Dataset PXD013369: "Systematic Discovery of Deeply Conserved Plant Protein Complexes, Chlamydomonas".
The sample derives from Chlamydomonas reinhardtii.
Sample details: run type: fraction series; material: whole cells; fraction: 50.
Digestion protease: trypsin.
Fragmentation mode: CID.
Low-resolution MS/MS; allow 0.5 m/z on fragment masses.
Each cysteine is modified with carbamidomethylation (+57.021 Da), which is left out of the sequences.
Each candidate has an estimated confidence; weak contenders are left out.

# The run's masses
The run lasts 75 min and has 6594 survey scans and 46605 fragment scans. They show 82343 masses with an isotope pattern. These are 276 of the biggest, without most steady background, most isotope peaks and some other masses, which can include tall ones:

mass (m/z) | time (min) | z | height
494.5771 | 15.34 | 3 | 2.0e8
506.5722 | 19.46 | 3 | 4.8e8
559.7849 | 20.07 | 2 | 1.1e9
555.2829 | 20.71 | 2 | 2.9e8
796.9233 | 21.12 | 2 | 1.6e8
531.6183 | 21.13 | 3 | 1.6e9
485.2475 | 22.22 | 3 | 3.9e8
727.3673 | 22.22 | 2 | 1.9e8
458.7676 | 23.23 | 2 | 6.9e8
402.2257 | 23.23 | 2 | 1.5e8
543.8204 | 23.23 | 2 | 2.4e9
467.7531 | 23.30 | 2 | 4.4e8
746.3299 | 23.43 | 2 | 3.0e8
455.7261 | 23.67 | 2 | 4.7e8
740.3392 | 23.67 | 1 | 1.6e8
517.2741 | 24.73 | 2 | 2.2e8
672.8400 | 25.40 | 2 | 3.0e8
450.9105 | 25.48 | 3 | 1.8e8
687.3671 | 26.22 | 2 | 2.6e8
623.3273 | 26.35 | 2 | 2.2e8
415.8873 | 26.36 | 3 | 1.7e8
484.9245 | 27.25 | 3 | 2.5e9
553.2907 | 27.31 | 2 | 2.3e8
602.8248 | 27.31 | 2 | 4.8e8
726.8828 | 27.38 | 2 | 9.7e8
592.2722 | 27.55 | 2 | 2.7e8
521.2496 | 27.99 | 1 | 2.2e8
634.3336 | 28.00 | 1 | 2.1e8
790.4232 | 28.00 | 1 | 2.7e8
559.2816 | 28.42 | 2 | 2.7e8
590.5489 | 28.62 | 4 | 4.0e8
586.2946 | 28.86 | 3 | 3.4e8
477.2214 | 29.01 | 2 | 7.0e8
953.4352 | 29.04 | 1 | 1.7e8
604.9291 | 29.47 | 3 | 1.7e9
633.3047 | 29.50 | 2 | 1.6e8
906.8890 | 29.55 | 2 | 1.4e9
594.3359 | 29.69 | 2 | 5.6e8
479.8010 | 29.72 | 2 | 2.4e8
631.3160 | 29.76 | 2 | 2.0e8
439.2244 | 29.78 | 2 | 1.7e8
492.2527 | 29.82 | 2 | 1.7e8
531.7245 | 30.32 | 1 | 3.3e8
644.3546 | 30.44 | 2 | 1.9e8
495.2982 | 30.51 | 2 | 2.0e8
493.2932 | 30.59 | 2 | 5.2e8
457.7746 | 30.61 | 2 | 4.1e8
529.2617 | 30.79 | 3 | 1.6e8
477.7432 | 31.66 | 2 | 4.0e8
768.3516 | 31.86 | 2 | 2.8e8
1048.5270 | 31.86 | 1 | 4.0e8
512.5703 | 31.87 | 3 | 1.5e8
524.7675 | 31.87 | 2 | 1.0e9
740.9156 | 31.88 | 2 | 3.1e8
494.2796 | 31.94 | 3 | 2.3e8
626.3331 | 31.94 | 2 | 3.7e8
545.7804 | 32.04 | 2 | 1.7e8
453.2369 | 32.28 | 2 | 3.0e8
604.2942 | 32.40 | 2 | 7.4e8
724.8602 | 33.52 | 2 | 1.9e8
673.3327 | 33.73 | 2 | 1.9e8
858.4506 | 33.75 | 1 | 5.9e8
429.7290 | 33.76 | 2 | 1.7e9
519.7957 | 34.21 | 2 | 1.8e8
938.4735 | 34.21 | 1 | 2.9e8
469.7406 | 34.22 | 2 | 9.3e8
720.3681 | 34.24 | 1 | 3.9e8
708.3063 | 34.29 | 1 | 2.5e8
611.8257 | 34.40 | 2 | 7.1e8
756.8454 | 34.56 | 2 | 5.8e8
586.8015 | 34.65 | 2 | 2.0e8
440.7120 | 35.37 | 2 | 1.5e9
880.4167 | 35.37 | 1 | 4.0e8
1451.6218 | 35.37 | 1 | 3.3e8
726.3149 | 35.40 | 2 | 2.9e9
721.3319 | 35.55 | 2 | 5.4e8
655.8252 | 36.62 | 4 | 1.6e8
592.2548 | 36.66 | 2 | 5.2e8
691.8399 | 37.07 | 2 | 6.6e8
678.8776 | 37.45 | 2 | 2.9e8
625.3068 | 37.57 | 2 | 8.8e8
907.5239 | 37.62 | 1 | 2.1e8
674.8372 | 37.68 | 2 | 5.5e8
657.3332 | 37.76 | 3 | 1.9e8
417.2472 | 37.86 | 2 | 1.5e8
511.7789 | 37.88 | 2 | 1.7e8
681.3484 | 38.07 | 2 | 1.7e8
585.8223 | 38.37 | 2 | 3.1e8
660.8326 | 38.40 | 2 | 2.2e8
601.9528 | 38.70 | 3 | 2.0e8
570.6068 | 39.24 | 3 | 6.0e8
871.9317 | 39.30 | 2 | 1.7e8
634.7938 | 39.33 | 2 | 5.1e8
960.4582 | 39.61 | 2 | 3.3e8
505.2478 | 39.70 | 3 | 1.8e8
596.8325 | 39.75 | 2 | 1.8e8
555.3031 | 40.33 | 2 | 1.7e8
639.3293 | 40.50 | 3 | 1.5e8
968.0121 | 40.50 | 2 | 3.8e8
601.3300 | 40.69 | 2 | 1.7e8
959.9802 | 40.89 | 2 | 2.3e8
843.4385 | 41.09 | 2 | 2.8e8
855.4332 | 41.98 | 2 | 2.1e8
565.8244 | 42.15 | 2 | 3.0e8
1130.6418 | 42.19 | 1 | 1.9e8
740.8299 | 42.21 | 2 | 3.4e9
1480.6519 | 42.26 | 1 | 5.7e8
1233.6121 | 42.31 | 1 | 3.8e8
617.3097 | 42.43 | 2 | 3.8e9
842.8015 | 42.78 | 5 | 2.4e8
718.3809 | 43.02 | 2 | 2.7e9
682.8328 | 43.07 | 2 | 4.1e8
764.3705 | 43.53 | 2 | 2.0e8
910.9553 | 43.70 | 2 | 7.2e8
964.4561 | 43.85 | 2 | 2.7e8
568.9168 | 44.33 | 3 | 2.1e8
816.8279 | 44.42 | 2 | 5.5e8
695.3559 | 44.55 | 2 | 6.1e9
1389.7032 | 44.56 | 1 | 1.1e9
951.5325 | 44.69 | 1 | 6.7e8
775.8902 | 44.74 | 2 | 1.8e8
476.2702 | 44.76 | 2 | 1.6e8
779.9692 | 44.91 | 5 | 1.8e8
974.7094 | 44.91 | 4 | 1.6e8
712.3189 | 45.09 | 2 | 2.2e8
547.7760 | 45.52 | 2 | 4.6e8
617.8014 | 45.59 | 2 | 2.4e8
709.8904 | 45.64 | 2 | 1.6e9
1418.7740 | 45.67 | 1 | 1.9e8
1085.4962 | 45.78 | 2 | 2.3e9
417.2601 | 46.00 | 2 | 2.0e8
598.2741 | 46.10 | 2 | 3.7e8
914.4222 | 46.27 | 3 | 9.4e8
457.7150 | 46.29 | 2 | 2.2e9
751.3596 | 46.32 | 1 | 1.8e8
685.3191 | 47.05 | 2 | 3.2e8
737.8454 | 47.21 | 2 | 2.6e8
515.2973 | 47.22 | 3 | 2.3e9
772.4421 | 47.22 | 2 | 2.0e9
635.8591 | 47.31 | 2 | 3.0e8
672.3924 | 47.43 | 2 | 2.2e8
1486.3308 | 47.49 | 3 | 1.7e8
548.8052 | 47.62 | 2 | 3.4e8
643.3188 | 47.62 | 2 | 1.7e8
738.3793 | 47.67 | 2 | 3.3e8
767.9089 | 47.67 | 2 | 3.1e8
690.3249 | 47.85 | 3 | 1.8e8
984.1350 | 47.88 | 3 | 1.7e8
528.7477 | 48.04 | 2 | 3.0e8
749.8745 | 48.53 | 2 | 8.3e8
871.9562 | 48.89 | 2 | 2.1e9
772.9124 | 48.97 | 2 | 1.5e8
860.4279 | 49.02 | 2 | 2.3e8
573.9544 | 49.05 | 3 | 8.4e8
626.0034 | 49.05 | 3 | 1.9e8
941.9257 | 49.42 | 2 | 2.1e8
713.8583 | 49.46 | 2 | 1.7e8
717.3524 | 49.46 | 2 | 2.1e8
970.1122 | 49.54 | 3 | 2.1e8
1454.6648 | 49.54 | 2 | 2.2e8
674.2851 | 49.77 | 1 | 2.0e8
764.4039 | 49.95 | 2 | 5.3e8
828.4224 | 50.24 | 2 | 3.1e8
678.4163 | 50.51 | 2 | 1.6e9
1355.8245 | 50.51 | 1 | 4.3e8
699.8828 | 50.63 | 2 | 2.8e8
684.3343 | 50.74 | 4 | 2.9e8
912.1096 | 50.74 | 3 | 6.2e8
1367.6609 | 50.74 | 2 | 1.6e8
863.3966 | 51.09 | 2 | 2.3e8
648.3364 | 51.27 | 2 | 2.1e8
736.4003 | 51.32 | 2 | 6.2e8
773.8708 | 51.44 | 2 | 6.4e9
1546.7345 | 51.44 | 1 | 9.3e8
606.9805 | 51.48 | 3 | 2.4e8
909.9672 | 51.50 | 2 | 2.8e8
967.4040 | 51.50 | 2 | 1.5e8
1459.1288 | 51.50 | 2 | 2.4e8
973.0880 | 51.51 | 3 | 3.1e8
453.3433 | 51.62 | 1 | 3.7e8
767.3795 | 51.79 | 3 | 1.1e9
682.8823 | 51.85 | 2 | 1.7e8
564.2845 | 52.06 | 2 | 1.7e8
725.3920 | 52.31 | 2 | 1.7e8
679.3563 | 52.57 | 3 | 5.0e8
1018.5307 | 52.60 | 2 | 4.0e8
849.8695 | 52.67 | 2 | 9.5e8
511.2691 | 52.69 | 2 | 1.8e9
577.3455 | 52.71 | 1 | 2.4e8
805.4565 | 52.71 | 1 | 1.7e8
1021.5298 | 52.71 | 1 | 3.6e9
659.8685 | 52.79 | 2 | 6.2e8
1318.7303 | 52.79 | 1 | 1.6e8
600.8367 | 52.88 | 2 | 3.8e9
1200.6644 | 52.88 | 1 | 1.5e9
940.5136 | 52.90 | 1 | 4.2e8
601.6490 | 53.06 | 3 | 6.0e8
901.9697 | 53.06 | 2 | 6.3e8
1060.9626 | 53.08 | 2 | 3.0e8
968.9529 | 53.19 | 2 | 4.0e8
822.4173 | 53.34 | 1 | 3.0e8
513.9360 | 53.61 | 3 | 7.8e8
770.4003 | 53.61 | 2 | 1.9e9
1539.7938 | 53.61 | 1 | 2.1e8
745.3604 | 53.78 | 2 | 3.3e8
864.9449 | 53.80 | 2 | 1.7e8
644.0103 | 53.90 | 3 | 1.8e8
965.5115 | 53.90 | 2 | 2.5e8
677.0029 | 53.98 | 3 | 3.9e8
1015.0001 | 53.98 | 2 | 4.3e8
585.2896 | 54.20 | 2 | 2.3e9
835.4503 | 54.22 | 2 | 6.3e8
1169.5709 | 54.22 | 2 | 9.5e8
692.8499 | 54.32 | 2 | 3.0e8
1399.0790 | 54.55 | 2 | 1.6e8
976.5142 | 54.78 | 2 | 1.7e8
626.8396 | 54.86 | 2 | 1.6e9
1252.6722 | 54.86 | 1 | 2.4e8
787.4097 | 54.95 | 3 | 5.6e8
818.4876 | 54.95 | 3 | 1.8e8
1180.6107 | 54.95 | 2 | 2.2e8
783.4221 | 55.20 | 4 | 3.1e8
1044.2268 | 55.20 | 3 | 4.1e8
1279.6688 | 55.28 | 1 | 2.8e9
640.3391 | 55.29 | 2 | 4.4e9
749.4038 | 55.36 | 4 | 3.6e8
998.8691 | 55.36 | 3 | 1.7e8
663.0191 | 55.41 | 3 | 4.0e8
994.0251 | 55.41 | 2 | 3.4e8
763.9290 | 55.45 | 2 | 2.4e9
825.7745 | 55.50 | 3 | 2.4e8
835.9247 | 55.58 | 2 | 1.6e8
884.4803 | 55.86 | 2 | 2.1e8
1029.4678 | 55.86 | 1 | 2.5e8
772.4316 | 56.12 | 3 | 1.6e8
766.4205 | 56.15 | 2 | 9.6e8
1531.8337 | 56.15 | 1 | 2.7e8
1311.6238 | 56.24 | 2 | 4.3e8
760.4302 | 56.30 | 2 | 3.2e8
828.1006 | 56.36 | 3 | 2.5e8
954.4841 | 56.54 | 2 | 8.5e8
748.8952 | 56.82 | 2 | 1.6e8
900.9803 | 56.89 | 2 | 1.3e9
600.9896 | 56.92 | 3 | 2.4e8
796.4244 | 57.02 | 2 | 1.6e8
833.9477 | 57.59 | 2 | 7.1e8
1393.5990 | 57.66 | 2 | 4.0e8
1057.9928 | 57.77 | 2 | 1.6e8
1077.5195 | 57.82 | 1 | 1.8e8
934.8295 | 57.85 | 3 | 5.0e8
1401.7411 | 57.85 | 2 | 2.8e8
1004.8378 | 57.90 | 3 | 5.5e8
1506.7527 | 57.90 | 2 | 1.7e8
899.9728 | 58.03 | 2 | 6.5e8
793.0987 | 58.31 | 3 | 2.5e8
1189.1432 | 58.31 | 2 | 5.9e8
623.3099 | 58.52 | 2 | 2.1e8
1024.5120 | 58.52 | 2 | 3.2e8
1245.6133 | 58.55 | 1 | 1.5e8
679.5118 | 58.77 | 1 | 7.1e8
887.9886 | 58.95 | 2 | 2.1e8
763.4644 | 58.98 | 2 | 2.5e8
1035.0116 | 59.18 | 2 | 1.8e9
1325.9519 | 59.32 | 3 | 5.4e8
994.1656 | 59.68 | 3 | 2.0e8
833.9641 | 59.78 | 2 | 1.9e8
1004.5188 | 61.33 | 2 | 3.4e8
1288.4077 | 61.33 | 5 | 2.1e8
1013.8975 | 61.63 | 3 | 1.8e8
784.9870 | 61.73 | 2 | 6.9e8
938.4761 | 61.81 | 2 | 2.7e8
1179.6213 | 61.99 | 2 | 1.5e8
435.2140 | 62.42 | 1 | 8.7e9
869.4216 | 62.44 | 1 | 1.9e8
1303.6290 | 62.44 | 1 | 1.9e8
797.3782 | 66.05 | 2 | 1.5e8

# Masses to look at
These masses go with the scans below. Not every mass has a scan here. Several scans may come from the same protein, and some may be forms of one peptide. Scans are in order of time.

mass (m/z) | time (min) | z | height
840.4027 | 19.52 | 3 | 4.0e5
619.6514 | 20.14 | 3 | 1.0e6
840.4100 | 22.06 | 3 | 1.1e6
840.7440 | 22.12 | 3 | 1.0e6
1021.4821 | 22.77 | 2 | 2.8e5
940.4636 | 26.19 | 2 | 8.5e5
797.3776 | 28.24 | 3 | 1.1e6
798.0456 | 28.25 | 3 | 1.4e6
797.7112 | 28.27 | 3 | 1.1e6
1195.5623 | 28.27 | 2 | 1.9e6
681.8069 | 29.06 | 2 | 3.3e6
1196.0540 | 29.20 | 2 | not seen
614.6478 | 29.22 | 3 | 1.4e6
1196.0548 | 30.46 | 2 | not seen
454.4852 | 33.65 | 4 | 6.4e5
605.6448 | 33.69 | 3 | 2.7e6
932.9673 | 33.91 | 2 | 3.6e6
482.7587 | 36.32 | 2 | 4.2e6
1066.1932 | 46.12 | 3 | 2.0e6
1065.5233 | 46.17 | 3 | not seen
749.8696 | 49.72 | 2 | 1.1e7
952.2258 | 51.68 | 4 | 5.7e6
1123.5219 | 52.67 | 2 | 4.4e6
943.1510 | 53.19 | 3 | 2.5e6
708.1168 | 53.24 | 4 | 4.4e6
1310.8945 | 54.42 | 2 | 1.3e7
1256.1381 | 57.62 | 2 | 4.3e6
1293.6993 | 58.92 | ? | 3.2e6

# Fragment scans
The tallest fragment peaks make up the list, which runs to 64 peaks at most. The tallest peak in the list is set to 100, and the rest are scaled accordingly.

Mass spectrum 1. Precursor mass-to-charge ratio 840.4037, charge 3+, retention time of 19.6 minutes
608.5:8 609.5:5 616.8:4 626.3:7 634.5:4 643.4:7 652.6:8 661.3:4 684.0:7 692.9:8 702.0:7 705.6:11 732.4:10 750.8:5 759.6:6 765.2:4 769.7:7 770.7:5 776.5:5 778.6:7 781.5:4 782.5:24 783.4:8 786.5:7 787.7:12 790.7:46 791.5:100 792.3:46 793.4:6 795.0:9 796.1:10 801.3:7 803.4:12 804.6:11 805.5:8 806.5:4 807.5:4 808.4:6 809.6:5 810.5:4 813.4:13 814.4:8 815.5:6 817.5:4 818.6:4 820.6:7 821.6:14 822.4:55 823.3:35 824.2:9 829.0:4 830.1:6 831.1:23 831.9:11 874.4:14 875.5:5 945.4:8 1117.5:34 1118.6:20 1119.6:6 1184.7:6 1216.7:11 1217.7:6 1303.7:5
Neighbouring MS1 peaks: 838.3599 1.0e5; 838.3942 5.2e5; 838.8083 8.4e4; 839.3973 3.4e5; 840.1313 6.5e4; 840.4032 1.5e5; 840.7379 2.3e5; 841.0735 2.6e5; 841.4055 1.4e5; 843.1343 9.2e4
Possible sequences:
  KAASSSSSAGGVNGAAVN[+0.9840]GAAAADEQAAK, 90%
From: starch synthase (CHLRE_06g282000v5, A0A2K3DPQ2)
Fragment annotation: 616.8 b15²⁺, 652.6 b16²⁺, 661.3 y6, 702.0 b17²⁺, 732.4 y7, 803.4 y8, 874.4 y9, 875.5 y9 13C, 945.4 y10, 1117.5 y12, 1118.6 y12 13C, 1216.7 y13, 1217.7 y13 13C, 1303.7 b16

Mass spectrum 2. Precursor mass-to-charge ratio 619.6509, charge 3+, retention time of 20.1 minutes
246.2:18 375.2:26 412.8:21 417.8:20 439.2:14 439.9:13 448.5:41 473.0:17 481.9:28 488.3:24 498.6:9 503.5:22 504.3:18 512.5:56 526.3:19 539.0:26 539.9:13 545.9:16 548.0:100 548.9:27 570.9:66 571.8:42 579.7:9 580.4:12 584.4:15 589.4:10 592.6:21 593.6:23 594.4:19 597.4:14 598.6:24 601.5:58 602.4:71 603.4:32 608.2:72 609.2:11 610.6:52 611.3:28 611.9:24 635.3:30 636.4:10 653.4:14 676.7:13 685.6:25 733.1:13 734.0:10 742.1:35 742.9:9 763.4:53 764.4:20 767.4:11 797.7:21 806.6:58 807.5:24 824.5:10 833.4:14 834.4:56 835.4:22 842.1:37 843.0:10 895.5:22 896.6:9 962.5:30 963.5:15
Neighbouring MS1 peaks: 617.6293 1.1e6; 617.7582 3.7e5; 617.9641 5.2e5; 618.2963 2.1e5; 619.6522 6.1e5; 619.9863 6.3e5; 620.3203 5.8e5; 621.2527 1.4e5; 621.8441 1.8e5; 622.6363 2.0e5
Possible sequences:
  RPAGATVNGAQAQM[+15.9949]LEAR, 99%
From: starch synthase (CHLRE_06g282000v5, A0A2K3DPQ2)
Fragment annotation: 246.2 y2, 375.2 y3, 412.8 b9²⁺, 417.8 y7²⁺, 448.5 b10²⁺, 481.9 y8²⁺, 488.3 y4, 512.5 b11²⁺, 526.3 a6, 545.9 y10²⁺, 548.0 b12²⁺, 611.9 b13²⁺, 635.3 y5, 653.4 b7, 685.6 b14²⁺, 742.1 b15²⁺, 763.4 y6, 764.4 y6 13C, 767.4 b8, 806.6 b16²⁺, 824.5 b9, 834.4 y7, 835.4 y7 13C, 842.1 b17²⁺, 895.5 b10, 896.6 b10 13C, 962.5 y8, 963.5 y8 13C

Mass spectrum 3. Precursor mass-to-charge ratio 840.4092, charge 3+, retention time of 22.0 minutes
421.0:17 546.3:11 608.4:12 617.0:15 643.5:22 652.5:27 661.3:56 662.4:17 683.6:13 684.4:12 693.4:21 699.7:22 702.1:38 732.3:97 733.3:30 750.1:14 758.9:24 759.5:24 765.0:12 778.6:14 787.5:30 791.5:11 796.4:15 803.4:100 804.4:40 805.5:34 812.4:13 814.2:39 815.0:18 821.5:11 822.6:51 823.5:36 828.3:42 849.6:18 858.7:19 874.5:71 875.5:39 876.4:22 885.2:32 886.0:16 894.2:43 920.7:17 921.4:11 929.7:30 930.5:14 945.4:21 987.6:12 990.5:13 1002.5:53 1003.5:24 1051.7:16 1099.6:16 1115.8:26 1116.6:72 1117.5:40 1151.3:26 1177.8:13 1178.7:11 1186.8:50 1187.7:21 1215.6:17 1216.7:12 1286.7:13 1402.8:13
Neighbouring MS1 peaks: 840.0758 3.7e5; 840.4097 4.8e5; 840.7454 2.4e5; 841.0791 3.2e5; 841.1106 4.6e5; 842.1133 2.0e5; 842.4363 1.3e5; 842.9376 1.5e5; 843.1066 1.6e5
Possible sequences:
  KAASSSSSAGGVNGAAVNGAAAADEQAAK as its M+1 isotope, 98%
From: starch synthase (CHLRE_06g282000v5, A0A2K3DPQ2)
Fragment annotation: 546.3 y5, 617.0 b15²⁺, 652.5 b16²⁺, 661.3 y6, 662.4 y6 13C, 702.1 b17²⁺, 732.3 y7, 733.3 y7 13C, 750.1 b18-H2O²⁺, 758.9 b18²⁺, 765.0 y17²⁺, 778.6 b19-H2O²⁺, 787.5 b19²⁺, 803.4 y8, 804.4 y8 13C, 814.2 y18²⁺ or b20-H2O²⁺, 849.6 b21-H2O²⁺, 858.7 b21²⁺, 874.5 y9, 875.5 y9 13C, 885.2 b22-H2O²⁺, 894.2 b22²⁺, 920.7 b23-H2O²⁺, 929.7 b23²⁺, 945.4 y10, 990.5 b12, 1002.5 y11, 1003.5 y11 13C, 1051.7 b25²⁺, 1099.6 y12-NH3, 1115.8 b26²⁺ or y26-H2O²⁺, 1116.6 y12, 1117.5 y12 13C, 1151.3 b27²⁺ or y27-H2O²⁺, 1186.8 b28²⁺, 1215.6 y13, 1216.7 y13 13C, 1286.7 y14, 1402.8 b17

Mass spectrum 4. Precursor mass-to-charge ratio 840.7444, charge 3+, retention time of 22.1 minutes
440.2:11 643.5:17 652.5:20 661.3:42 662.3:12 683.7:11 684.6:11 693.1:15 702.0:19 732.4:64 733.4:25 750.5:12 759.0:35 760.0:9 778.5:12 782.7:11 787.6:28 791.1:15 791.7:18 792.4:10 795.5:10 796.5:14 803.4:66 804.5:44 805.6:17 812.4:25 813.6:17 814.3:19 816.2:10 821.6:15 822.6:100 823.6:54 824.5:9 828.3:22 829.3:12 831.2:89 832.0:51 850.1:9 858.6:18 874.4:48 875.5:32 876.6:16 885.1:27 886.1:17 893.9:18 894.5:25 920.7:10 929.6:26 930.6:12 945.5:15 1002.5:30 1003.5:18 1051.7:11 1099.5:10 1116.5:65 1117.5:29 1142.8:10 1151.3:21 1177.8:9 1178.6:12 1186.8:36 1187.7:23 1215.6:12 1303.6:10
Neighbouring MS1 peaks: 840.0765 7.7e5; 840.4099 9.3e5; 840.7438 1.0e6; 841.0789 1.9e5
Possible sequences:
  KAASSSSSAGGVNGAAVNGAAAADEQAAK as its M+2 isotope, 90%
From: starch synthase (CHLRE_06g282000v5, A0A2K3DPQ2)
Fragment annotation: 652.5 b16²⁺, 661.3 y6, 662.3 y6 13C, 702.0 b17²⁺, 732.4 y7, 733.4 y7 13C, 759.0 b18²⁺, 778.5 b19-H2O²⁺, 787.6 b19²⁺, 803.4 y8, 804.5 y8 13C, 822.6 b20²⁺, 858.6 b21²⁺, 874.4 y9, 875.5 y9 13C, 885.1 b22-H2O²⁺, 893.9 b22²⁺, 929.6 b23²⁺, 945.5 y10, 1002.5 y11, 1003.5 y11 13C, 1051.7 b25²⁺, 1099.5 y12-NH3, 1116.5 y12, 1117.5 y12 13C, 1151.3 b27²⁺ or y27-H2O²⁺, 1186.8 b28²⁺, 1215.6 y13, 1303.6 b16

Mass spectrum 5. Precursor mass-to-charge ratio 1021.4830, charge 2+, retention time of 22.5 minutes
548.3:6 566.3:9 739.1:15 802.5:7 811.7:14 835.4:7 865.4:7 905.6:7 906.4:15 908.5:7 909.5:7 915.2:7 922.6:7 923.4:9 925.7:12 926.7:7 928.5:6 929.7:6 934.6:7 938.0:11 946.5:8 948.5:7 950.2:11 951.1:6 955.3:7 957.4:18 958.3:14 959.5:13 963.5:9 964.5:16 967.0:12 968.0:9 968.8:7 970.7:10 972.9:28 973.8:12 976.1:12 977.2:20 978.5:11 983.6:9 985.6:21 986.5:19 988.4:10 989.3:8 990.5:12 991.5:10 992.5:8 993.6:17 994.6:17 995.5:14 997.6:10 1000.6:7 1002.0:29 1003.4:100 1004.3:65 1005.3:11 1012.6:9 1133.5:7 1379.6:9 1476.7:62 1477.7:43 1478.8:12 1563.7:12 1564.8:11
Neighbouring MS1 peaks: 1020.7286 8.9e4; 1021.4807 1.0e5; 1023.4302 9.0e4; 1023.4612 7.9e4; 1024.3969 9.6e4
Possible sequences:
  APPAAASPPSYGASGSGGGGGGSPK, 60%
From: starch synthase (CHLRE_06g282000v5, A0A2K3DPQ2), if the peptide is right
Fragment annotation: 548.3 b7-H2O, 566.3 b7, 739.1 y18²⁺, 928.5 y23-H2O²⁺, 957.4 y13-H2O, 958.3 y13-H2O 13C, 1012.6 prec-H2O²⁺, 1379.6 y17, 1476.7 y18, 1477.7 y18 13C, 1563.7 y19, 1564.8 y19 13C

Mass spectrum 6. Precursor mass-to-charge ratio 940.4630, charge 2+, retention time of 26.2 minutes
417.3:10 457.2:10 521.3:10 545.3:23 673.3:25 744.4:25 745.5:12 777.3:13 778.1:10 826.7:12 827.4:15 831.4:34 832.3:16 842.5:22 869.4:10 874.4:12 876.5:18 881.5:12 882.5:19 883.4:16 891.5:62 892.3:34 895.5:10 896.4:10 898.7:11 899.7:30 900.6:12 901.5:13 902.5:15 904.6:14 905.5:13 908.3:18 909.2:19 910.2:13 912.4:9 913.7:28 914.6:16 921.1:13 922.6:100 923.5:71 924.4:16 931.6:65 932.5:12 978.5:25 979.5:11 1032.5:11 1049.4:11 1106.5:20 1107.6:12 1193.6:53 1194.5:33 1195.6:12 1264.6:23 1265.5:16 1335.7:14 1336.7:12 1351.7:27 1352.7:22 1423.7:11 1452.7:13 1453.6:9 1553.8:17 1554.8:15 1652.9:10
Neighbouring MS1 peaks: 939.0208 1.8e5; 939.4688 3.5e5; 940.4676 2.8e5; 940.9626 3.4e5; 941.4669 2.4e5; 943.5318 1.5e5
Possible sequences:
  QVVTTSASQM[+15.9949]SAQQLER, 99%
From: starch synthase (CHLRE_06g282000v5, A0A2K3DPQ2)
Fragment annotation: 417.3 y3, 545.3 y4, 673.3 y5, 744.4 y6, 745.5 y6 13C, 777.3 y14²⁺, 831.4 y7, 832.3 y7 13C, 876.5 y16²⁺, 902.5 b9, 931.6 prec-H2O²⁺, 978.5 y8, 979.5 y8 13C, 1032.5 b10-NH3, 1049.4 b10, 1106.5 y9, 1107.6 y9 13C, 1193.6 y10, 1194.5 y10 13C, 1264.6 y11, 1265.5 y11 13C, 1335.7 b13, 1336.7 b13 13C, 1351.7 y12, 1352.7 y12 13C, 1452.7 y13, 1453.6 y13 13C, 1553.8 y14, 1554.8 y14 13C, 1652.9 y15

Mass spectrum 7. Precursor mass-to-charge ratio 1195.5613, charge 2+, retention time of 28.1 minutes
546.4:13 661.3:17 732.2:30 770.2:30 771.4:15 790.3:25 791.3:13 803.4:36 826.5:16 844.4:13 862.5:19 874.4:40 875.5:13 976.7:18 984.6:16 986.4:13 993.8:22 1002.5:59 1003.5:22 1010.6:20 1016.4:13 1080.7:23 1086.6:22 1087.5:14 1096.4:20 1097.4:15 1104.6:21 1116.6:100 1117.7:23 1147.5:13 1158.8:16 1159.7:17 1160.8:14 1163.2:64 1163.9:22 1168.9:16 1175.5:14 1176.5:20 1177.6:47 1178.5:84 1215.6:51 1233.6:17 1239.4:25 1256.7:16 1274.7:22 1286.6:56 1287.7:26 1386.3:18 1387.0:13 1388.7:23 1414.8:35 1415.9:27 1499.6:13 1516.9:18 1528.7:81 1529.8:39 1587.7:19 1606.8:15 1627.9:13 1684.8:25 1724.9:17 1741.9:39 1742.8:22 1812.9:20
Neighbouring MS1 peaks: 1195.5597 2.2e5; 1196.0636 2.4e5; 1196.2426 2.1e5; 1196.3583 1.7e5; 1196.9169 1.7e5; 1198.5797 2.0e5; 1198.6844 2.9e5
Against scan 1, this peptide measures about 129.08 Da lighter. Recurring here: that scan's y6, y7, y8 and y9.
Possible sequences:
  AASSSSSAGGVNGAAVNGAAAADEQAAK, 99%
From: starch synthase (CHLRE_06g282000v5, A0A2K3DPQ2)
Fragment annotation: 546.4 y5, 661.3 y6, 732.2 y7, 803.4 y8, 844.4 b11-H2O, 862.5 b11, 874.4 y9, 875.5 y9 13C, 1002.5 y11, 1003.5 y11 13C, 1016.4 b13-NH3, 1104.6 b14, 1116.6 y12, 1117.7 y12 13C, 1175.5 b15, 1215.6 y13, 1256.7 b16-H2O, 1274.7 b16, 1286.6 y14, 1287.7 y14 13C, 1388.7 b17, 1414.8 y16, 1415.9 y16 13C, 1499.6 b19-NH3, 1528.7 y17, 1529.8 y17 13C, 1587.7 b20, 1627.9 y18, 1684.8 y19, 1741.9 y20, 1742.8 y20 13C, 1812.9 y21

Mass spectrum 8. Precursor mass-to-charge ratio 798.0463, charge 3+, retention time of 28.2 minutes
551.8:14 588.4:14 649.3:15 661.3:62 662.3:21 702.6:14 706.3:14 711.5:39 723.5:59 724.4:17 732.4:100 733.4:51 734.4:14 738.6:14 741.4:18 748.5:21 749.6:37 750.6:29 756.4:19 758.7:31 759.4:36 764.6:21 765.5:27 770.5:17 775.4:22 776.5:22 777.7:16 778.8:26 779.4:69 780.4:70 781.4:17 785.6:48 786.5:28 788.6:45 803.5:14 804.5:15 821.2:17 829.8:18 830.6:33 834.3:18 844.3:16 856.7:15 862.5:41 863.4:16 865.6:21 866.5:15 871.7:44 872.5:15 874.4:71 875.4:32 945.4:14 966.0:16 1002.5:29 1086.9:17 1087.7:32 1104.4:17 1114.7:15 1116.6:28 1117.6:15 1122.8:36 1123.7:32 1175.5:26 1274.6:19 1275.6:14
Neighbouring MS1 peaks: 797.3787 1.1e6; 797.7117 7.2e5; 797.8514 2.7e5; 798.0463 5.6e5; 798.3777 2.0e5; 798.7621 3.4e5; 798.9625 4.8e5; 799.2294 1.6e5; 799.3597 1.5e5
Possible sequences:
  AASSSSSAGGVNGAAVNGAAAADEQAAK as its M+2 isotope, 90%
From: starch synthase (CHLRE_06g282000v5, A0A2K3DPQ2)
Fragment annotation: 588.4 b15²⁺, 649.3 b8, 661.3 y6, 662.3 y6 13C, 706.3 b9, 723.5 b18²⁺, 732.4 y7, 733.4 y7 13C, 758.7 b19²⁺, 785.6 b20-H2O²⁺, 803.5 y8, 862.5 b11 or y20-H2O²⁺, 865.6 b22²⁺, 871.7 y20²⁺, 874.4 y9, 875.4 y9 13C, 945.4 y10, 1002.5 y11, 1086.9 b26²⁺, 1104.4 b14, 1116.6 y12, 1117.6 y12 13C, 1122.8 b27²⁺, 1175.5 b15, 1274.6 b16, 1275.6 b16 13C

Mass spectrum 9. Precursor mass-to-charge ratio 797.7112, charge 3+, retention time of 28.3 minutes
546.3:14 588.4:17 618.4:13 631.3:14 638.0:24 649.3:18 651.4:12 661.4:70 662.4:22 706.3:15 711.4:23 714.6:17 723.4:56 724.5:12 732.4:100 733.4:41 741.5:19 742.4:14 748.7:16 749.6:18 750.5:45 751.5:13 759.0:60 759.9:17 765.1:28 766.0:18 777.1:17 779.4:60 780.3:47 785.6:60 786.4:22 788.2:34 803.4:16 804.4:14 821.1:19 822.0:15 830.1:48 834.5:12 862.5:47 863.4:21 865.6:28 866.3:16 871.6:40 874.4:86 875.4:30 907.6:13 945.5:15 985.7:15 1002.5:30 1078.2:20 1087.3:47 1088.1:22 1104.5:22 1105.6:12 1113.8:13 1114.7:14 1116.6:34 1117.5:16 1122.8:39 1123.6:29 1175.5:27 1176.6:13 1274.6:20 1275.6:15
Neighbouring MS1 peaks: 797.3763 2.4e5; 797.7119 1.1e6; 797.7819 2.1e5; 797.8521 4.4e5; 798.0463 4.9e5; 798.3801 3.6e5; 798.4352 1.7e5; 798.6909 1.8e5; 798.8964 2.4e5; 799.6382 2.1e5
Possible sequences:
  AASSSSSAGGVNGAAVNGAAAADEQAAK as its M+1 isotope, 90%
From: starch synthase (CHLRE_06g282000v5, A0A2K3DPQ2)
Fragment annotation: 546.3 y5, 588.4 b15²⁺, 631.3 b8-H2O, 638.0 b16²⁺, 649.3 b8, 661.4 y6, 662.4 y6 13C, 706.3 b9, 723.4 b18²⁺, 732.4 y7, 733.4 y7 13C, 759.0 b19²⁺, 765.1 y17²⁺, 785.6 b20-H2O²⁺, 803.4 y8, 821.1 b21-H2O²⁺, 830.1 b21²⁺, 862.5 b11 or y20-H2O²⁺, 865.6 b22²⁺, 871.6 y20²⁺, 874.4 y9, 875.4 y9 13C, 945.5 y10, 1002.5 y11, 1087.3 b26²⁺, 1104.5 b14, 1105.6 b14 13C, 1116.6 y12, 1117.5 y12 13C, 1122.8 b27²⁺, 1175.5 b15, 1176.6 b15 13C, 1274.6 b16, 1275.6 b16 13C

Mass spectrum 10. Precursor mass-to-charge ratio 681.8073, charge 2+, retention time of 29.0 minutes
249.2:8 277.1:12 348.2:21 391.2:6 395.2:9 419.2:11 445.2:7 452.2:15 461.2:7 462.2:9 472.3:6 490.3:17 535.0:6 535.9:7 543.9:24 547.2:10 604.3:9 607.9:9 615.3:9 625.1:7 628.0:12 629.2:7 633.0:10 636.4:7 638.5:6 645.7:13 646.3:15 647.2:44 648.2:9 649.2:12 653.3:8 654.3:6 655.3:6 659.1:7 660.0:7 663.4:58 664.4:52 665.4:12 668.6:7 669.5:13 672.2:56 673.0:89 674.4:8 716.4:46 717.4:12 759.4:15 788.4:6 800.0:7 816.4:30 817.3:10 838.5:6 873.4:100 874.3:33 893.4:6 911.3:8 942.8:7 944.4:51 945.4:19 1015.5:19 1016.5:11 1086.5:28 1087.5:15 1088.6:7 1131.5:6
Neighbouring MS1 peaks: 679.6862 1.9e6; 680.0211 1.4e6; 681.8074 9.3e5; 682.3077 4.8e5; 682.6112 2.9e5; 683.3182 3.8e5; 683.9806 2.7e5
Possible sequences:
  FEAAAGGSGYGYGR, 99%
From: starch synthase (CHLRE_06g282000v5, A0A2K3DPQ2)
Fragment annotation: 249.2 a2, 277.1 b2, 348.2 b3, 391.2 a4, 395.2 y3, 419.2 b4, 452.2 y4, 462.2 a5, 472.3 b5-H2O, 490.3 b5, 543.9 y12²⁺, 547.2 b6, 604.3 b7, 615.3 y5, 673.0 prec-H2O²⁺, 759.4 y7, 816.4 y8, 817.3 y8 13C, 873.4 y9, 874.3 y9 13C, 893.4 b10-H2O, 911.3 b10, 944.4 y10, 945.4 y10 13C, 1015.5 y11, 1016.5 y11 13C, 1086.5 y12, 1087.5 y12 13C, 1131.5 b12

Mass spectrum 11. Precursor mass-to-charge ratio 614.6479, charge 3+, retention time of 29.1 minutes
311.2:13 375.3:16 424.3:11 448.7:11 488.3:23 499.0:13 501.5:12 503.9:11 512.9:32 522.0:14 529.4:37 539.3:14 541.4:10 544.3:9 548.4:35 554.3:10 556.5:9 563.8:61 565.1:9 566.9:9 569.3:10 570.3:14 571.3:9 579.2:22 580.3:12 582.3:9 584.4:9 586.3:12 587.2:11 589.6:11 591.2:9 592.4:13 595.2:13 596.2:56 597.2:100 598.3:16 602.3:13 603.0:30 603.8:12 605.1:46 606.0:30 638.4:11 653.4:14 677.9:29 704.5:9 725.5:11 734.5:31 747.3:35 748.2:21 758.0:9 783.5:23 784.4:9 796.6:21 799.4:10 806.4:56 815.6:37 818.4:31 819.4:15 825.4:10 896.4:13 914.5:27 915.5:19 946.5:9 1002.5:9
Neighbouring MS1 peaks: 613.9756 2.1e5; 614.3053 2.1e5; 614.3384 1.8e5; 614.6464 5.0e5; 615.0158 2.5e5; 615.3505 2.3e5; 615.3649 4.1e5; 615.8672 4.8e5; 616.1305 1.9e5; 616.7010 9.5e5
Relative to scan 2, this peptide measures about 15.01 Da lighter. The peaks in common include scan 2's b7, b10²⁺, b11²⁺, b12²⁺, y3 and y4. Shifted by that mass, divided by the ion's charge: scan 2's b14²⁺ to 677.9, b15²⁺ to 734.5.
Possible sequences:
  RPAGATVN[+0.9840]GAQAQMLEAR, 85%
From: starch synthase (CHLRE_06g282000v5, A0A2K3DPQ2)
Fragment annotation: 375.3 y3, 448.7 b10²⁺, 488.3 y4, 512.9 b11²⁺, 548.4 b12²⁺, 554.3 b6, 653.4 b7, 677.9 b14²⁺, 734.5 b15²⁺, 747.3 y6, 748.2 y6 13C, 818.4 y7, 819.4 y7 13C, 825.4 b9, 896.4 b10, 946.5 y8

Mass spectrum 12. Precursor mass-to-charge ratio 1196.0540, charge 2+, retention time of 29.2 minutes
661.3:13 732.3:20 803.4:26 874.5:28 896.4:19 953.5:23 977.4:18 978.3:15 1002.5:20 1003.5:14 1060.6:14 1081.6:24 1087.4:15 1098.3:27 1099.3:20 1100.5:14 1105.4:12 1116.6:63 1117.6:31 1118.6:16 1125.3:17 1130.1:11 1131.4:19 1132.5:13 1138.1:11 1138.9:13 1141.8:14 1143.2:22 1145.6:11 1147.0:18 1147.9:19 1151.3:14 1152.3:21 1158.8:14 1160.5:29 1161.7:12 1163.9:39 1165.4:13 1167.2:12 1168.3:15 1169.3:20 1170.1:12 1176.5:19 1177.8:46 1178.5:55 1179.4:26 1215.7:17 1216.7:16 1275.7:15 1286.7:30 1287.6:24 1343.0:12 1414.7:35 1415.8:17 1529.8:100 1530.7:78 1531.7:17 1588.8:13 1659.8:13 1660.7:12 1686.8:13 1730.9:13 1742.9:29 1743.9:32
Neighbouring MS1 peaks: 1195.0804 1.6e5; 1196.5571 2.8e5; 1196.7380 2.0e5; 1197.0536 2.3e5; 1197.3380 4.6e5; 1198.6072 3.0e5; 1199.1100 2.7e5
Relative to scan 7, the neutral mass is about 0.99 Da heavier. The peaks in common include that scan's y7, y8, y9, y11, y12, y13, y14 and y16.
Possible sequences:
  AASSSSSAGGVN[+0.9840]GAAVNGAAAADEQAAK, 98%
From: starch synthase (CHLRE_06g282000v5, A0A2K3DPQ2)
Fragment annotation: 661.3 y6, 732.3 y7, 803.4 y8, 874.5 y9, 977.4 b12, 1002.5 y11, 1003.5 y11 13C, 1081.6 y25²⁺, 1087.4 b14-H2O, 1105.4 b14, 1116.6 y12, 1117.6 y12 13C, 1125.3 y26²⁺, 1176.5 b15, 1215.7 y13, 1216.7 y13 13C, 1275.7 b16, 1286.7 y14, 1287.6 y14 13C, 1414.7 y16, 1415.8 y16 13C, 1529.8 y17, 1530.7 y17 13C, 1588.8 b20, 1659.8 b21, 1660.7 b21 13C, 1730.9 b22, 1742.9 y20, 1743.9 y20 13C

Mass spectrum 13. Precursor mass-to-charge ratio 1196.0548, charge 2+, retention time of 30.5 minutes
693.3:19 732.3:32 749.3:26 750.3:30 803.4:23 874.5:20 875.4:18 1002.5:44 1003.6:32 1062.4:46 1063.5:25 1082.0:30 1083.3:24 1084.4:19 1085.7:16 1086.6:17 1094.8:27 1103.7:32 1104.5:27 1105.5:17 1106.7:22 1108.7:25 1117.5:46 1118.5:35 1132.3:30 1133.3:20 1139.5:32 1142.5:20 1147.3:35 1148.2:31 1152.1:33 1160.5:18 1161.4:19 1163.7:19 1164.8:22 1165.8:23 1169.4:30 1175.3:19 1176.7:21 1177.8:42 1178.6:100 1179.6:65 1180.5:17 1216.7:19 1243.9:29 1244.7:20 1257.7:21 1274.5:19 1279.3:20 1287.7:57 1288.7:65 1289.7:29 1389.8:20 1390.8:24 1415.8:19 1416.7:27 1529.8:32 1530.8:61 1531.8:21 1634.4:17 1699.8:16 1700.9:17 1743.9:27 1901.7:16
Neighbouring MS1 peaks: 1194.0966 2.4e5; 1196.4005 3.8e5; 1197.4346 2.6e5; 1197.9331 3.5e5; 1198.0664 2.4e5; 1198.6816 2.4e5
Same precursor as scan 12. A modification may sit on another residue here, which would move the fragments between the two sites. Recurring here: that scan's y7, y8, y9, y11 and y17.
Possible sequences:
  AASSSSSAGGVNGAAVN[+0.9840]GAAAADEQAAK, 90%
From: starch synthase (CHLRE_06g282000v5, A0A2K3DPQ2)
Fragment annotation: 732.3 y7, 803.4 y8, 874.5 y9, 1002.5 y11, 1003.6 y11 13C, 1104.5 b14, 1105.5 b14 13C, 1117.5 y12, 1118.5 y12 13C, 1160.5 y27²⁺, 1216.7 y13, 1274.5 b16, 1287.7 y14, 1415.8 y16, 1529.8 y17

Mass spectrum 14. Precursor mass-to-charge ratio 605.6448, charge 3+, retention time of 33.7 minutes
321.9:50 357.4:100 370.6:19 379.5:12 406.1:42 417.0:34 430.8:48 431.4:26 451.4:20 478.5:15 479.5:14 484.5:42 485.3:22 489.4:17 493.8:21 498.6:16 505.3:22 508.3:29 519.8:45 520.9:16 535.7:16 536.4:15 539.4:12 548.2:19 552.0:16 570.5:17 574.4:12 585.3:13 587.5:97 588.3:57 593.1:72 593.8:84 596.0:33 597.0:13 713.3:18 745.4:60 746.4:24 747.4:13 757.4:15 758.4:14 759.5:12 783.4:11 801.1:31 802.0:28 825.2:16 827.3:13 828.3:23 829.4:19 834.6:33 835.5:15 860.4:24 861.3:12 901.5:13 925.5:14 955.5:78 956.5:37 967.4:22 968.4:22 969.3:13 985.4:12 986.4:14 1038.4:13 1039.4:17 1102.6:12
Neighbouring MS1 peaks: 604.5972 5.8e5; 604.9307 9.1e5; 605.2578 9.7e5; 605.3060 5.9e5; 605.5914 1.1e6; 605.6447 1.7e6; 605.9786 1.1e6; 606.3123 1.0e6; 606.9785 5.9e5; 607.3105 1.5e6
Possible sequences:
  RGGSFHAFPIPEGESVK, 99%
From: starch synthase (CHLRE_06g282000v5, A0A2K3DPQ2)
Fragment annotation: 321.9 b6²⁺, 357.4 b7²⁺, 430.8 b8²⁺, 478.5 y9²⁺, 505.3 b5, 535.7 b10²⁺, 552.0 y10²⁺, 587.5 y11²⁺, 713.3 b7, 745.4 y7, 746.4 y7 13C, 860.4 b8, 861.3 b8 13C, 955.5 y9, 956.5 y9 13C, 1102.6 y10

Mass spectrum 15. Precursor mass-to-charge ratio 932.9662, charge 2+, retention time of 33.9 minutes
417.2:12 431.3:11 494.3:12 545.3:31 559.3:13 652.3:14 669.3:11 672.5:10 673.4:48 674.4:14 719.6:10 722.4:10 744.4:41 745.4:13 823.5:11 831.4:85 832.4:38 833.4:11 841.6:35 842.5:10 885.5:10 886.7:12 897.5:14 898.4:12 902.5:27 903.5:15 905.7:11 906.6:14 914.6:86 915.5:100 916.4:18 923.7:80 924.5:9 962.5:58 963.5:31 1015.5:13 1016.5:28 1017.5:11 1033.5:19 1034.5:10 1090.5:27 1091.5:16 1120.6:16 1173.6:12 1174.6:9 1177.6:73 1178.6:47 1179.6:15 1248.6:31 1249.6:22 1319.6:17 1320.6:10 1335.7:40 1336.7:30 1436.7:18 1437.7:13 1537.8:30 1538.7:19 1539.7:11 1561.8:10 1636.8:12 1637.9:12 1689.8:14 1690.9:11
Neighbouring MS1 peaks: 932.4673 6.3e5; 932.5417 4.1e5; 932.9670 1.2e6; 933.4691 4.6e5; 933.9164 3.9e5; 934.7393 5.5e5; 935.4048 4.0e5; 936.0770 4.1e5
Possible sequences:
  QVVTTSASQMSAQQLER as its M+1 isotope, 99%
From: starch synthase (CHLRE_06g282000v5, A0A2K3DPQ2)
Fragment annotation: 417.2 y3, 545.3 y4, 669.3 b7-H2O, 673.4 y5, 674.4 y5 13C, 744.4 y6, 745.4 y6 13C, 831.4 y7, 832.4 y7 13C, 885.5 b9-NH3, 902.5 b9, 903.5 b9 13C, 923.7 prec-H2O²⁺, 962.5 y8, 963.5 y8 13C, 1015.5 b10-H2O, 1016.5 b10-NH3, 1017.5 b10-NH3 13C, 1033.5 b10, 1034.5 b10 13C, 1090.5 y9, 1091.5 y9 13C, 1120.6 b11, 1173.6 b12-H2O, 1177.6 y10, 1178.6 y10 13C, 1248.6 y11, 1249.6 y11 13C, 1319.6 b13, 1320.6 b13 13C, 1335.7 y12, 1336.7 y12 13C, 1436.7 y13, 1437.7 y13 13C, 1537.8 y14, 1538.7 y14 13C, 1636.8 y15, 1637.9 y15 13C, 1689.8 b16, 1690.9 b16 13C

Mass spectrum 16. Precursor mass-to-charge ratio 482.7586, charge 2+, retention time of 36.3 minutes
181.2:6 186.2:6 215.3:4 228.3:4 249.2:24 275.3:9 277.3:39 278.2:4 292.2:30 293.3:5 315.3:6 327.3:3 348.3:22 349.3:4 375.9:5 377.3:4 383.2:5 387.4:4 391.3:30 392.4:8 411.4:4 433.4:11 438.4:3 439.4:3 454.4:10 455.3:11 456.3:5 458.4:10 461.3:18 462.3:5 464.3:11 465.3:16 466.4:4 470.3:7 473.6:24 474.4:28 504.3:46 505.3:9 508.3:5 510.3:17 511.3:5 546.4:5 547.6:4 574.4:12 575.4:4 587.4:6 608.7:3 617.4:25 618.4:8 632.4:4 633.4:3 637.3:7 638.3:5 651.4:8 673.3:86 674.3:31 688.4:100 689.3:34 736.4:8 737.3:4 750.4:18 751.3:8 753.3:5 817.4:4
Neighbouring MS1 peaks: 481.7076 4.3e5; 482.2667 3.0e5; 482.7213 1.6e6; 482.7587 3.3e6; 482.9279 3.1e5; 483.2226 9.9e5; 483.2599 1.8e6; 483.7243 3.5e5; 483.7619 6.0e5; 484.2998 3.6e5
Possible sequences:
  FEALLSER, 99%
From: starch synthase (CHLRE_06g282000v5, A0A2K3DPQ2)
Fragment annotation: 249.2 a2, 277.3 b2, 348.3 b3, 391.3 y3, 392.4 y3 13C, 461.3 b4, 462.3 b4 13C, 473.6 prec-H2O²⁺, 504.3 y4, 505.3 y4 13C, 546.4 a5, 574.4 b5, 575.4 b5 13C, 617.4 y5, 618.4 y5 13C, 688.4 y6, 689.3 y6 13C, 817.4 y7

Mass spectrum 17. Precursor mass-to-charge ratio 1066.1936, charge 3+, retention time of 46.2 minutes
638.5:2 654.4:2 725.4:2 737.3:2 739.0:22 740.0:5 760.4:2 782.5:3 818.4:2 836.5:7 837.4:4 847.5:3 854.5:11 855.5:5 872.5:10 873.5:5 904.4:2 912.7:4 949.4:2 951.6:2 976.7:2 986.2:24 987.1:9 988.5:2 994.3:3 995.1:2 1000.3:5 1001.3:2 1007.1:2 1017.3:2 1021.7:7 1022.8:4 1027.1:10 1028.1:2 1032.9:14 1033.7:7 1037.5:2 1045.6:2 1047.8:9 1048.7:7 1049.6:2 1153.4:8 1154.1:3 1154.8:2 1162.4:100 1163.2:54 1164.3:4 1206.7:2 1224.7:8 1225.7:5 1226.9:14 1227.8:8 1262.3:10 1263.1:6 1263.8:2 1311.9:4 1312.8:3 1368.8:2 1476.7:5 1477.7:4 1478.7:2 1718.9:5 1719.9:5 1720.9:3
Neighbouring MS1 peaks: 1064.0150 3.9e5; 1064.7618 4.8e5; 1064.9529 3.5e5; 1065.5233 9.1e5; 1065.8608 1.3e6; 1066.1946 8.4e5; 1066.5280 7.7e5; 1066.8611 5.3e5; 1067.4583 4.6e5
Possible sequences:
  SSVSVLVAEPPSAPPAAASPPSYGASGSGGGGGGSPK as its M+2 isotope, 90%
From: starch synthase (CHLRE_06g282000v5, A0A2K3DPQ2)
Fragment annotation: 739.0 y18²⁺, 760.4 y10, 782.5 y19²⁺, 854.5 b9-H2O, 855.5 b9-H2O 13C, 872.5 b9, 873.5 b9 13C, 904.4 y12, 951.6 b10-H2O, 986.2 y24²⁺, 1021.7 y25²⁺, 1162.4 y28²⁺, 1224.7 b13, 1225.7 b13 13C, 1226.9 y29²⁺, 1262.3 y30²⁺, 1311.9 y31²⁺, 1476.7 y18, 1477.7 y18 13C, 1718.9 b19, 1719.9 b19 13C

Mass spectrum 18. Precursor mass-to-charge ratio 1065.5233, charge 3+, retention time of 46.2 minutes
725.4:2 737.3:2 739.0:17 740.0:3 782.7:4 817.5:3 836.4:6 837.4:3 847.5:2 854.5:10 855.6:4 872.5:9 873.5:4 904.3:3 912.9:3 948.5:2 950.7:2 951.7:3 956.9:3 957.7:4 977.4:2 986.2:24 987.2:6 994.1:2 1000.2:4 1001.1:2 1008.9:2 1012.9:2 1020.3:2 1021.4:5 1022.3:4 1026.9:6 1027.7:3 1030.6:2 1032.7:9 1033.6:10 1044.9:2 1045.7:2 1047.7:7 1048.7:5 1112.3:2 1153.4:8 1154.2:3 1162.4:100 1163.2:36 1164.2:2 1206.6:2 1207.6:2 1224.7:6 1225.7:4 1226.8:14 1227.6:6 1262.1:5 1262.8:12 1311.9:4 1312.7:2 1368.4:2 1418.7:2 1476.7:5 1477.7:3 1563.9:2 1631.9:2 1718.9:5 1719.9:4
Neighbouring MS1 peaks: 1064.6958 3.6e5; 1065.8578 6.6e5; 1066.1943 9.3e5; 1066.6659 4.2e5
Possible sequences:
  SSVSVLVAEPPSAPPAAASPPSYGASGSGGGGGGSPK, 90%
From: starch synthase (CHLRE_06g282000v5, A0A2K3DPQ2)
Fragment annotation: 739.0 y18²⁺, 817.5 y11, 854.5 b9-H2O, 855.6 b9-H2O 13C, 872.5 b9, 873.5 b9 13C, 904.3 y12, 986.2 y24²⁺, 1032.7 y14, 1153.4 y28-H2O²⁺, 1162.4 y28²⁺, 1206.6 b13-H2O, 1207.6 b13-H2O 13C, 1224.7 b13, 1225.7 b13 13C, 1226.8 y29²⁺, 1262.1 y30²⁺, 1311.9 y31²⁺, 1368.4 y32²⁺, 1476.7 y18, 1477.7 y18 13C, 1631.9 b18, 1718.9 b19, 1719.9 b19 13C

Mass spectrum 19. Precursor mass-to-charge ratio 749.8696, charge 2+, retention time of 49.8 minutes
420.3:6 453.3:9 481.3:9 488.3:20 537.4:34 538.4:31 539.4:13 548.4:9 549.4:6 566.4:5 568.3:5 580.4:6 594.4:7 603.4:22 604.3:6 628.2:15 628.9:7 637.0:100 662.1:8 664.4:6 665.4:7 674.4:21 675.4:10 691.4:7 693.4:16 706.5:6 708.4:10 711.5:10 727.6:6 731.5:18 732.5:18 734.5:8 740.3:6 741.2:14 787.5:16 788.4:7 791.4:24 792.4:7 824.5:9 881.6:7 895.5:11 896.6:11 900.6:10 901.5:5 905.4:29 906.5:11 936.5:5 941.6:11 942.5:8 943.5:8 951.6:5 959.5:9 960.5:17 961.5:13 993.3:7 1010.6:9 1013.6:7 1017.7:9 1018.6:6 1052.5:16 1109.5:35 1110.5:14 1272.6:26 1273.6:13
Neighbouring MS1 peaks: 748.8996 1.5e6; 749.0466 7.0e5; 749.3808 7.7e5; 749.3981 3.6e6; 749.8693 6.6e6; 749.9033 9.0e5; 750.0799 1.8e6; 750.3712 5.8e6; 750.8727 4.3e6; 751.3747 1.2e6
Possible sequences:
  LLYGFNGWQESGK, 99%
From: starch synthase (CHLRE_06g282000v5, A0A2K3DPQ2)
Fragment annotation: 420.3 y4, 453.3 y8²⁺, 548.4 y5, 566.4 a5, 594.4 b5, 637.0 y11²⁺, 691.4 b6-NH3, 693.4 y12²⁺, 708.4 b6, 734.5 y6, 791.4 y7, 792.4 y7 13C, 905.4 y8, 906.5 y8 13C, 951.6 b8, 1052.5 y9, 1109.5 y10, 1110.5 y10 13C, 1272.6 y11, 1273.6 y11 13C

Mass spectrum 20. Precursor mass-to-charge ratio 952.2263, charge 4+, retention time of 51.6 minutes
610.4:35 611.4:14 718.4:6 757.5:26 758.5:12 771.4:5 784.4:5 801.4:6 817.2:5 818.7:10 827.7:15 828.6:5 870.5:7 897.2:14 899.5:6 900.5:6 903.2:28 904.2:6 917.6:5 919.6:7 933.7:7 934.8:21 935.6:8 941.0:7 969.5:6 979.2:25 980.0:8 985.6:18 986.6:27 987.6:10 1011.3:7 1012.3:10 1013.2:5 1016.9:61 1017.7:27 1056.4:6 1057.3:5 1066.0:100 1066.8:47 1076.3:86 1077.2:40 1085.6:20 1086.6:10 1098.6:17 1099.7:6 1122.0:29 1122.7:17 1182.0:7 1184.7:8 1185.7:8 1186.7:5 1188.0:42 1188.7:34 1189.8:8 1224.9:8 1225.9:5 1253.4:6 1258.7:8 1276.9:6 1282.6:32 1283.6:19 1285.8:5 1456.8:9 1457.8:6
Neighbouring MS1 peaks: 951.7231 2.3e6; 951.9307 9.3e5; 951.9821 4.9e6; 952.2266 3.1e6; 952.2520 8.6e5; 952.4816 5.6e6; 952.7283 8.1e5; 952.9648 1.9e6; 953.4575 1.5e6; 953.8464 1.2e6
Possible sequences:
  NRPHIVMQYGFNHWELQPEAGNSLDLFPAPTPK as its M+2 isotope, 85%
From: starch synthase (CHLRE_06g282000v5, A0A2K3DPQ2)
Fragment annotation: 610.4 y6, 611.4 y6 13C, 757.5 y7, 758.5 y7 13C, 818.7 y16-H2O²⁺, 827.7 y16²⁺, 870.5 y8, 979.2 b25³⁺, 985.6 y9, 986.6 y26³⁺, 1012.3 b16²⁺, 1016.9 b26³⁺, 1066.0 b27³⁺, 1076.3 b17²⁺, 1098.6 y10, 1099.7 y10 13C, 1122.7 b9-NH3, 1188.0 b31³⁺, 1253.4 b21²⁺

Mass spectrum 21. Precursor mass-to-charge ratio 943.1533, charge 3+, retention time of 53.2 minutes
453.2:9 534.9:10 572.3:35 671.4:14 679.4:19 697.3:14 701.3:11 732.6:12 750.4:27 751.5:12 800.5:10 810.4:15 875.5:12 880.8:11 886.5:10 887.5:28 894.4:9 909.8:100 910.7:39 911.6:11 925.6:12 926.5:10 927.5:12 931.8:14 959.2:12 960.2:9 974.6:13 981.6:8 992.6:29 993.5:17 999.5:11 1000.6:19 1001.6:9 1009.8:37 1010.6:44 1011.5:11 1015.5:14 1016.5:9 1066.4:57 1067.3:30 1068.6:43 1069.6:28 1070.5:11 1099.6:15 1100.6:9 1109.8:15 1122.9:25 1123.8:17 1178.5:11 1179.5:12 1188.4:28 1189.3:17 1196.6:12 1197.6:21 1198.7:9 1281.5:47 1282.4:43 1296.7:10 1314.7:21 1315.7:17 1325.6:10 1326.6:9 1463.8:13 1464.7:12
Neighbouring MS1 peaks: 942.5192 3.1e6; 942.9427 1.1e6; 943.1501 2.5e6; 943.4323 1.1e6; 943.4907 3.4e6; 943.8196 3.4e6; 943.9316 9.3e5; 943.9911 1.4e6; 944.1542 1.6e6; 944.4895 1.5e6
Possible sequences:
  EHWMIITVPEKPVAGAPLQMYFNR, 90%
From: starch synthase (CHLRE_06g282000v5, A0A2K3DPQ2)
Fragment annotation: 453.2 b3, 534.9 y8²⁺, 679.4 b5-H2O, 697.3 b5, 732.6 y13²⁺, 810.4 b6, 880.8 b16²⁺, 909.8 y16²⁺, 959.2 y17²⁺, 992.6 b8-H2O, 993.5 b8-H2O 13C, 1009.8 y18²⁺, 1010.6 b8, 1011.5 b8 13C, 1066.4 y19²⁺, 1068.6 y8, 1069.6 y8 13C, 1122.9 y20²⁺, 1178.5 y10-H2O, 1188.4 y21²⁺, 1196.6 y10, 1281.5 y22²⁺, 1463.8 y13, 1464.7 y13 13C

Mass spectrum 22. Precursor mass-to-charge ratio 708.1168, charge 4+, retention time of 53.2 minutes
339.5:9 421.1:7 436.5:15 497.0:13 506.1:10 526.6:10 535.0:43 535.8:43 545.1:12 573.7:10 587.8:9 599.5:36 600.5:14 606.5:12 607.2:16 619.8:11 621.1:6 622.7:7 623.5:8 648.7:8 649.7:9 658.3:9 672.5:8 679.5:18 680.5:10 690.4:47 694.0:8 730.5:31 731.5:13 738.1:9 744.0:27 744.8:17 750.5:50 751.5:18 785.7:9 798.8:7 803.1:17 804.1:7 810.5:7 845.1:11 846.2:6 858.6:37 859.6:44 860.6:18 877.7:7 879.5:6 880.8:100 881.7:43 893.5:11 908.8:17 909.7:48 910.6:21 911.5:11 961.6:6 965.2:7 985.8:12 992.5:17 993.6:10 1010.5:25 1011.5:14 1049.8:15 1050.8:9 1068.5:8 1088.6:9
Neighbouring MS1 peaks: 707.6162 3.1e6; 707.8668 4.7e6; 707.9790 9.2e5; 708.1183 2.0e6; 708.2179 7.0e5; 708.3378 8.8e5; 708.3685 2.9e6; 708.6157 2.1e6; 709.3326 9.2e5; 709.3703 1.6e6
Possible sequences:
  EHWMIITVPEKPVAGAPLQMYFNR as its M+2 isotope, 99%
From: starch synthase (CHLRE_06g282000v5, A0A2K3DPQ2)
Fragment annotation: 436.5 y3, 506.1 b8²⁺, 535.0 y8²⁺, 599.5 y4, 600.5 y4 13C, 679.5 b5-H2O, 730.5 y5, 731.5 y5 13C, 810.5 b6, 845.1 b15²⁺, 858.6 y6, 880.8 b16²⁺, 909.7 y16²⁺, 985.8 b18²⁺, 1049.8 b19²⁺

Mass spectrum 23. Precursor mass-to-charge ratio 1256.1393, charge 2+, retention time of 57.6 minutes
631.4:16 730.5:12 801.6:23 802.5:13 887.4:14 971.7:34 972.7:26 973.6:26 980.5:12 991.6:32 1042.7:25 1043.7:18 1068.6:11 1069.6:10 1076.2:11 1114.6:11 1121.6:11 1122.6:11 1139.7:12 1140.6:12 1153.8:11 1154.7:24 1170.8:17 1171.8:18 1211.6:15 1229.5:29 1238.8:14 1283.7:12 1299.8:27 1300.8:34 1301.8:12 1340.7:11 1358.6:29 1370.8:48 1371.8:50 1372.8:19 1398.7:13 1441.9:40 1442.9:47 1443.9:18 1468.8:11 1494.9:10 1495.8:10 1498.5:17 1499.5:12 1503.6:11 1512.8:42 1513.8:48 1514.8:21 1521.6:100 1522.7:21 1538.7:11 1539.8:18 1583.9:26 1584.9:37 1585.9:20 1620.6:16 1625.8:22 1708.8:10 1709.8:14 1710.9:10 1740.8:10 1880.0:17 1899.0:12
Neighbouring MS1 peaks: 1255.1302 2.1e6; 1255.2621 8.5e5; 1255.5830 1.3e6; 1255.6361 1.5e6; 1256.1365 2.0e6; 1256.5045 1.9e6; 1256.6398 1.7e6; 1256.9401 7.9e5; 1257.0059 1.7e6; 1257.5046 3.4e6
Possible sequences:
  FTAEYSN[+0.9840]LAAAAEQAGLAVDQQLK as its M+1 isotope, 90%
From: starch synthase (CHLRE_06g282000v5, A0A2K3DPQ2)
Fragment annotation: 631.4 y5, 730.5 y6, 801.6 y7, 802.5 y7 13C, 971.7 y9, 972.7 y9 13C, 980.5 b9-H2O, 1042.7 y10, 1043.7 y10 13C, 1069.6 b10, 1140.6 b11, 1153.8 y11-NH3, 1170.8 y11, 1211.6 b12, 1299.8 y12, 1340.7 b13, 1370.8 y13, 1371.8 y13 13C, 1441.9 y14, 1468.8 b14, 1494.9 y15-H2O, 1512.8 y15, 1513.8 y15 13C, 1539.8 b15, 1583.9 y16, 1709.8 b17, 1710.9 b17 13C, 1880.0 b19, 1899.0 y19

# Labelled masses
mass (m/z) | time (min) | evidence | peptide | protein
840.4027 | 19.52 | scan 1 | KAASSSSSAGGVNGAAVN[+0.9840]GAAAADEQAAK | starch synthase (A0A2K3DPQ2)
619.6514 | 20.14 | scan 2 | RPAGATVNGAQAQM[+15.9949]LEAR | starch synthase (A0A2K3DPQ2)
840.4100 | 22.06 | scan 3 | KAASSSSSAGGVNGAAVNGAAAADEQAAK as its M+1 isotope | starch synthase (A0A2K3DPQ2)
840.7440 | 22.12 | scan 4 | KAASSSSSAGGVNGAAVNGAAAADEQAAK as its M+2 isotope | starch synthase (A0A2K3DPQ2)
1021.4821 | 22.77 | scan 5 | APPAAASPPSYGASGSGGGGGGSPK (uncertain) | starch synthase (A0A2K3DPQ2), if the peptide is right
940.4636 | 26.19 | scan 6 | QVVTTSASQM[+15.9949]SAQQLER | starch synthase (A0A2K3DPQ2)
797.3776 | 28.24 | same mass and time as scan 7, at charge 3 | AASSSSSAGGVNGAAVNGAAAADEQAAK | starch synthase (A0A2K3DPQ2)
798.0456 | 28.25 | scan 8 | AASSSSSAGGVNGAAVNGAAAADEQAAK as its M+2 isotope | starch synthase (A0A2K3DPQ2)
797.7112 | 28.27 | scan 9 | AASSSSSAGGVNGAAVNGAAAADEQAAK as its M+1 isotope | starch synthase (A0A2K3DPQ2)
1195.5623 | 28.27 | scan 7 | AASSSSSAGGVNGAAVNGAAAADEQAAK | starch synthase (A0A2K3DPQ2)
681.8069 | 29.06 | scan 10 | FEAAAGGSGYGYGR | starch synthase (A0A2K3DPQ2)
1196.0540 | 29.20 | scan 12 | AASSSSSAGGVN[+0.9840]GAAVNGAAAADEQAAK | starch synthase (A0A2K3DPQ2)
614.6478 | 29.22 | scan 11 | RPAGATVN[+0.9840]GAQAQMLEAR | starch synthase (A0A2K3DPQ2)
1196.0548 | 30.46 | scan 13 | AASSSSSAGGVNGAAVN[+0.9840]GAAAADEQAAK | starch synthase (A0A2K3DPQ2)
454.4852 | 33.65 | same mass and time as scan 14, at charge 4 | RGGSFHAFPIPEGESVK | starch synthase (A0A2K3DPQ2)
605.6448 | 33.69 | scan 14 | RGGSFHAFPIPEGESVK | starch synthase (A0A2K3DPQ2)
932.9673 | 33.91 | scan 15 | QVVTTSASQMSAQQLER as its M+1 isotope | starch synthase (A0A2K3DPQ2)
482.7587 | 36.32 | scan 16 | FEALLSER | starch synthase (A0A2K3DPQ2)
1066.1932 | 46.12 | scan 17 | SSVSVLVAEPPSAPPAAASPPSYGASGSGGGGGGSPK as its M+2 isotope | starch synthase (A0A2K3DPQ2)
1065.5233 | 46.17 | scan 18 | SSVSVLVAEPPSAPPAAASPPSYGASGSGGGGGGSPK | starch synthase (A0A2K3DPQ2)
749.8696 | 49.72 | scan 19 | LLYGFNGWQESGK | starch synthase (A0A2K3DPQ2)
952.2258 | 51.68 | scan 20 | NRPHIVMQYGFNHWELQPEAGNSLDLFPAPTPK as its M+2 isotope | starch synthase (A0A2K3DPQ2)
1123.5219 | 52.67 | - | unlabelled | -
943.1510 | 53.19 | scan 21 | EHWMIITVPEKPVAGAPLQMYFNR | starch synthase (A0A2K3DPQ2)
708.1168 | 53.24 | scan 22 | EHWMIITVPEKPVAGAPLQMYFNR as its M+2 isotope | starch synthase (A0A2K3DPQ2)
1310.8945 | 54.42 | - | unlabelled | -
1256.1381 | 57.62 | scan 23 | FTAEYSN[+0.9840]LAAAAEQAGLAVDQQLK as its M+1 isotope | starch synthase (A0A2K3DPQ2)
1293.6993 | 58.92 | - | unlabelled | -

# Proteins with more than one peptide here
- Scans 1, 2, 3, 4, 6, 7, 8, 9, 10, 11, 12, 13, 14, 15, 16, 17, 18, 19, 20, 21, 22 and 23: 12 peptides of starch synthase (CHLRE_06g282000v5, A0A2K3DPQ2). These scans cover residues 79-119, 142-192, 249-274, 277-305, 329-352, 360-392 and 536-565 of its 1255 residues. Scan 5 may belong here too.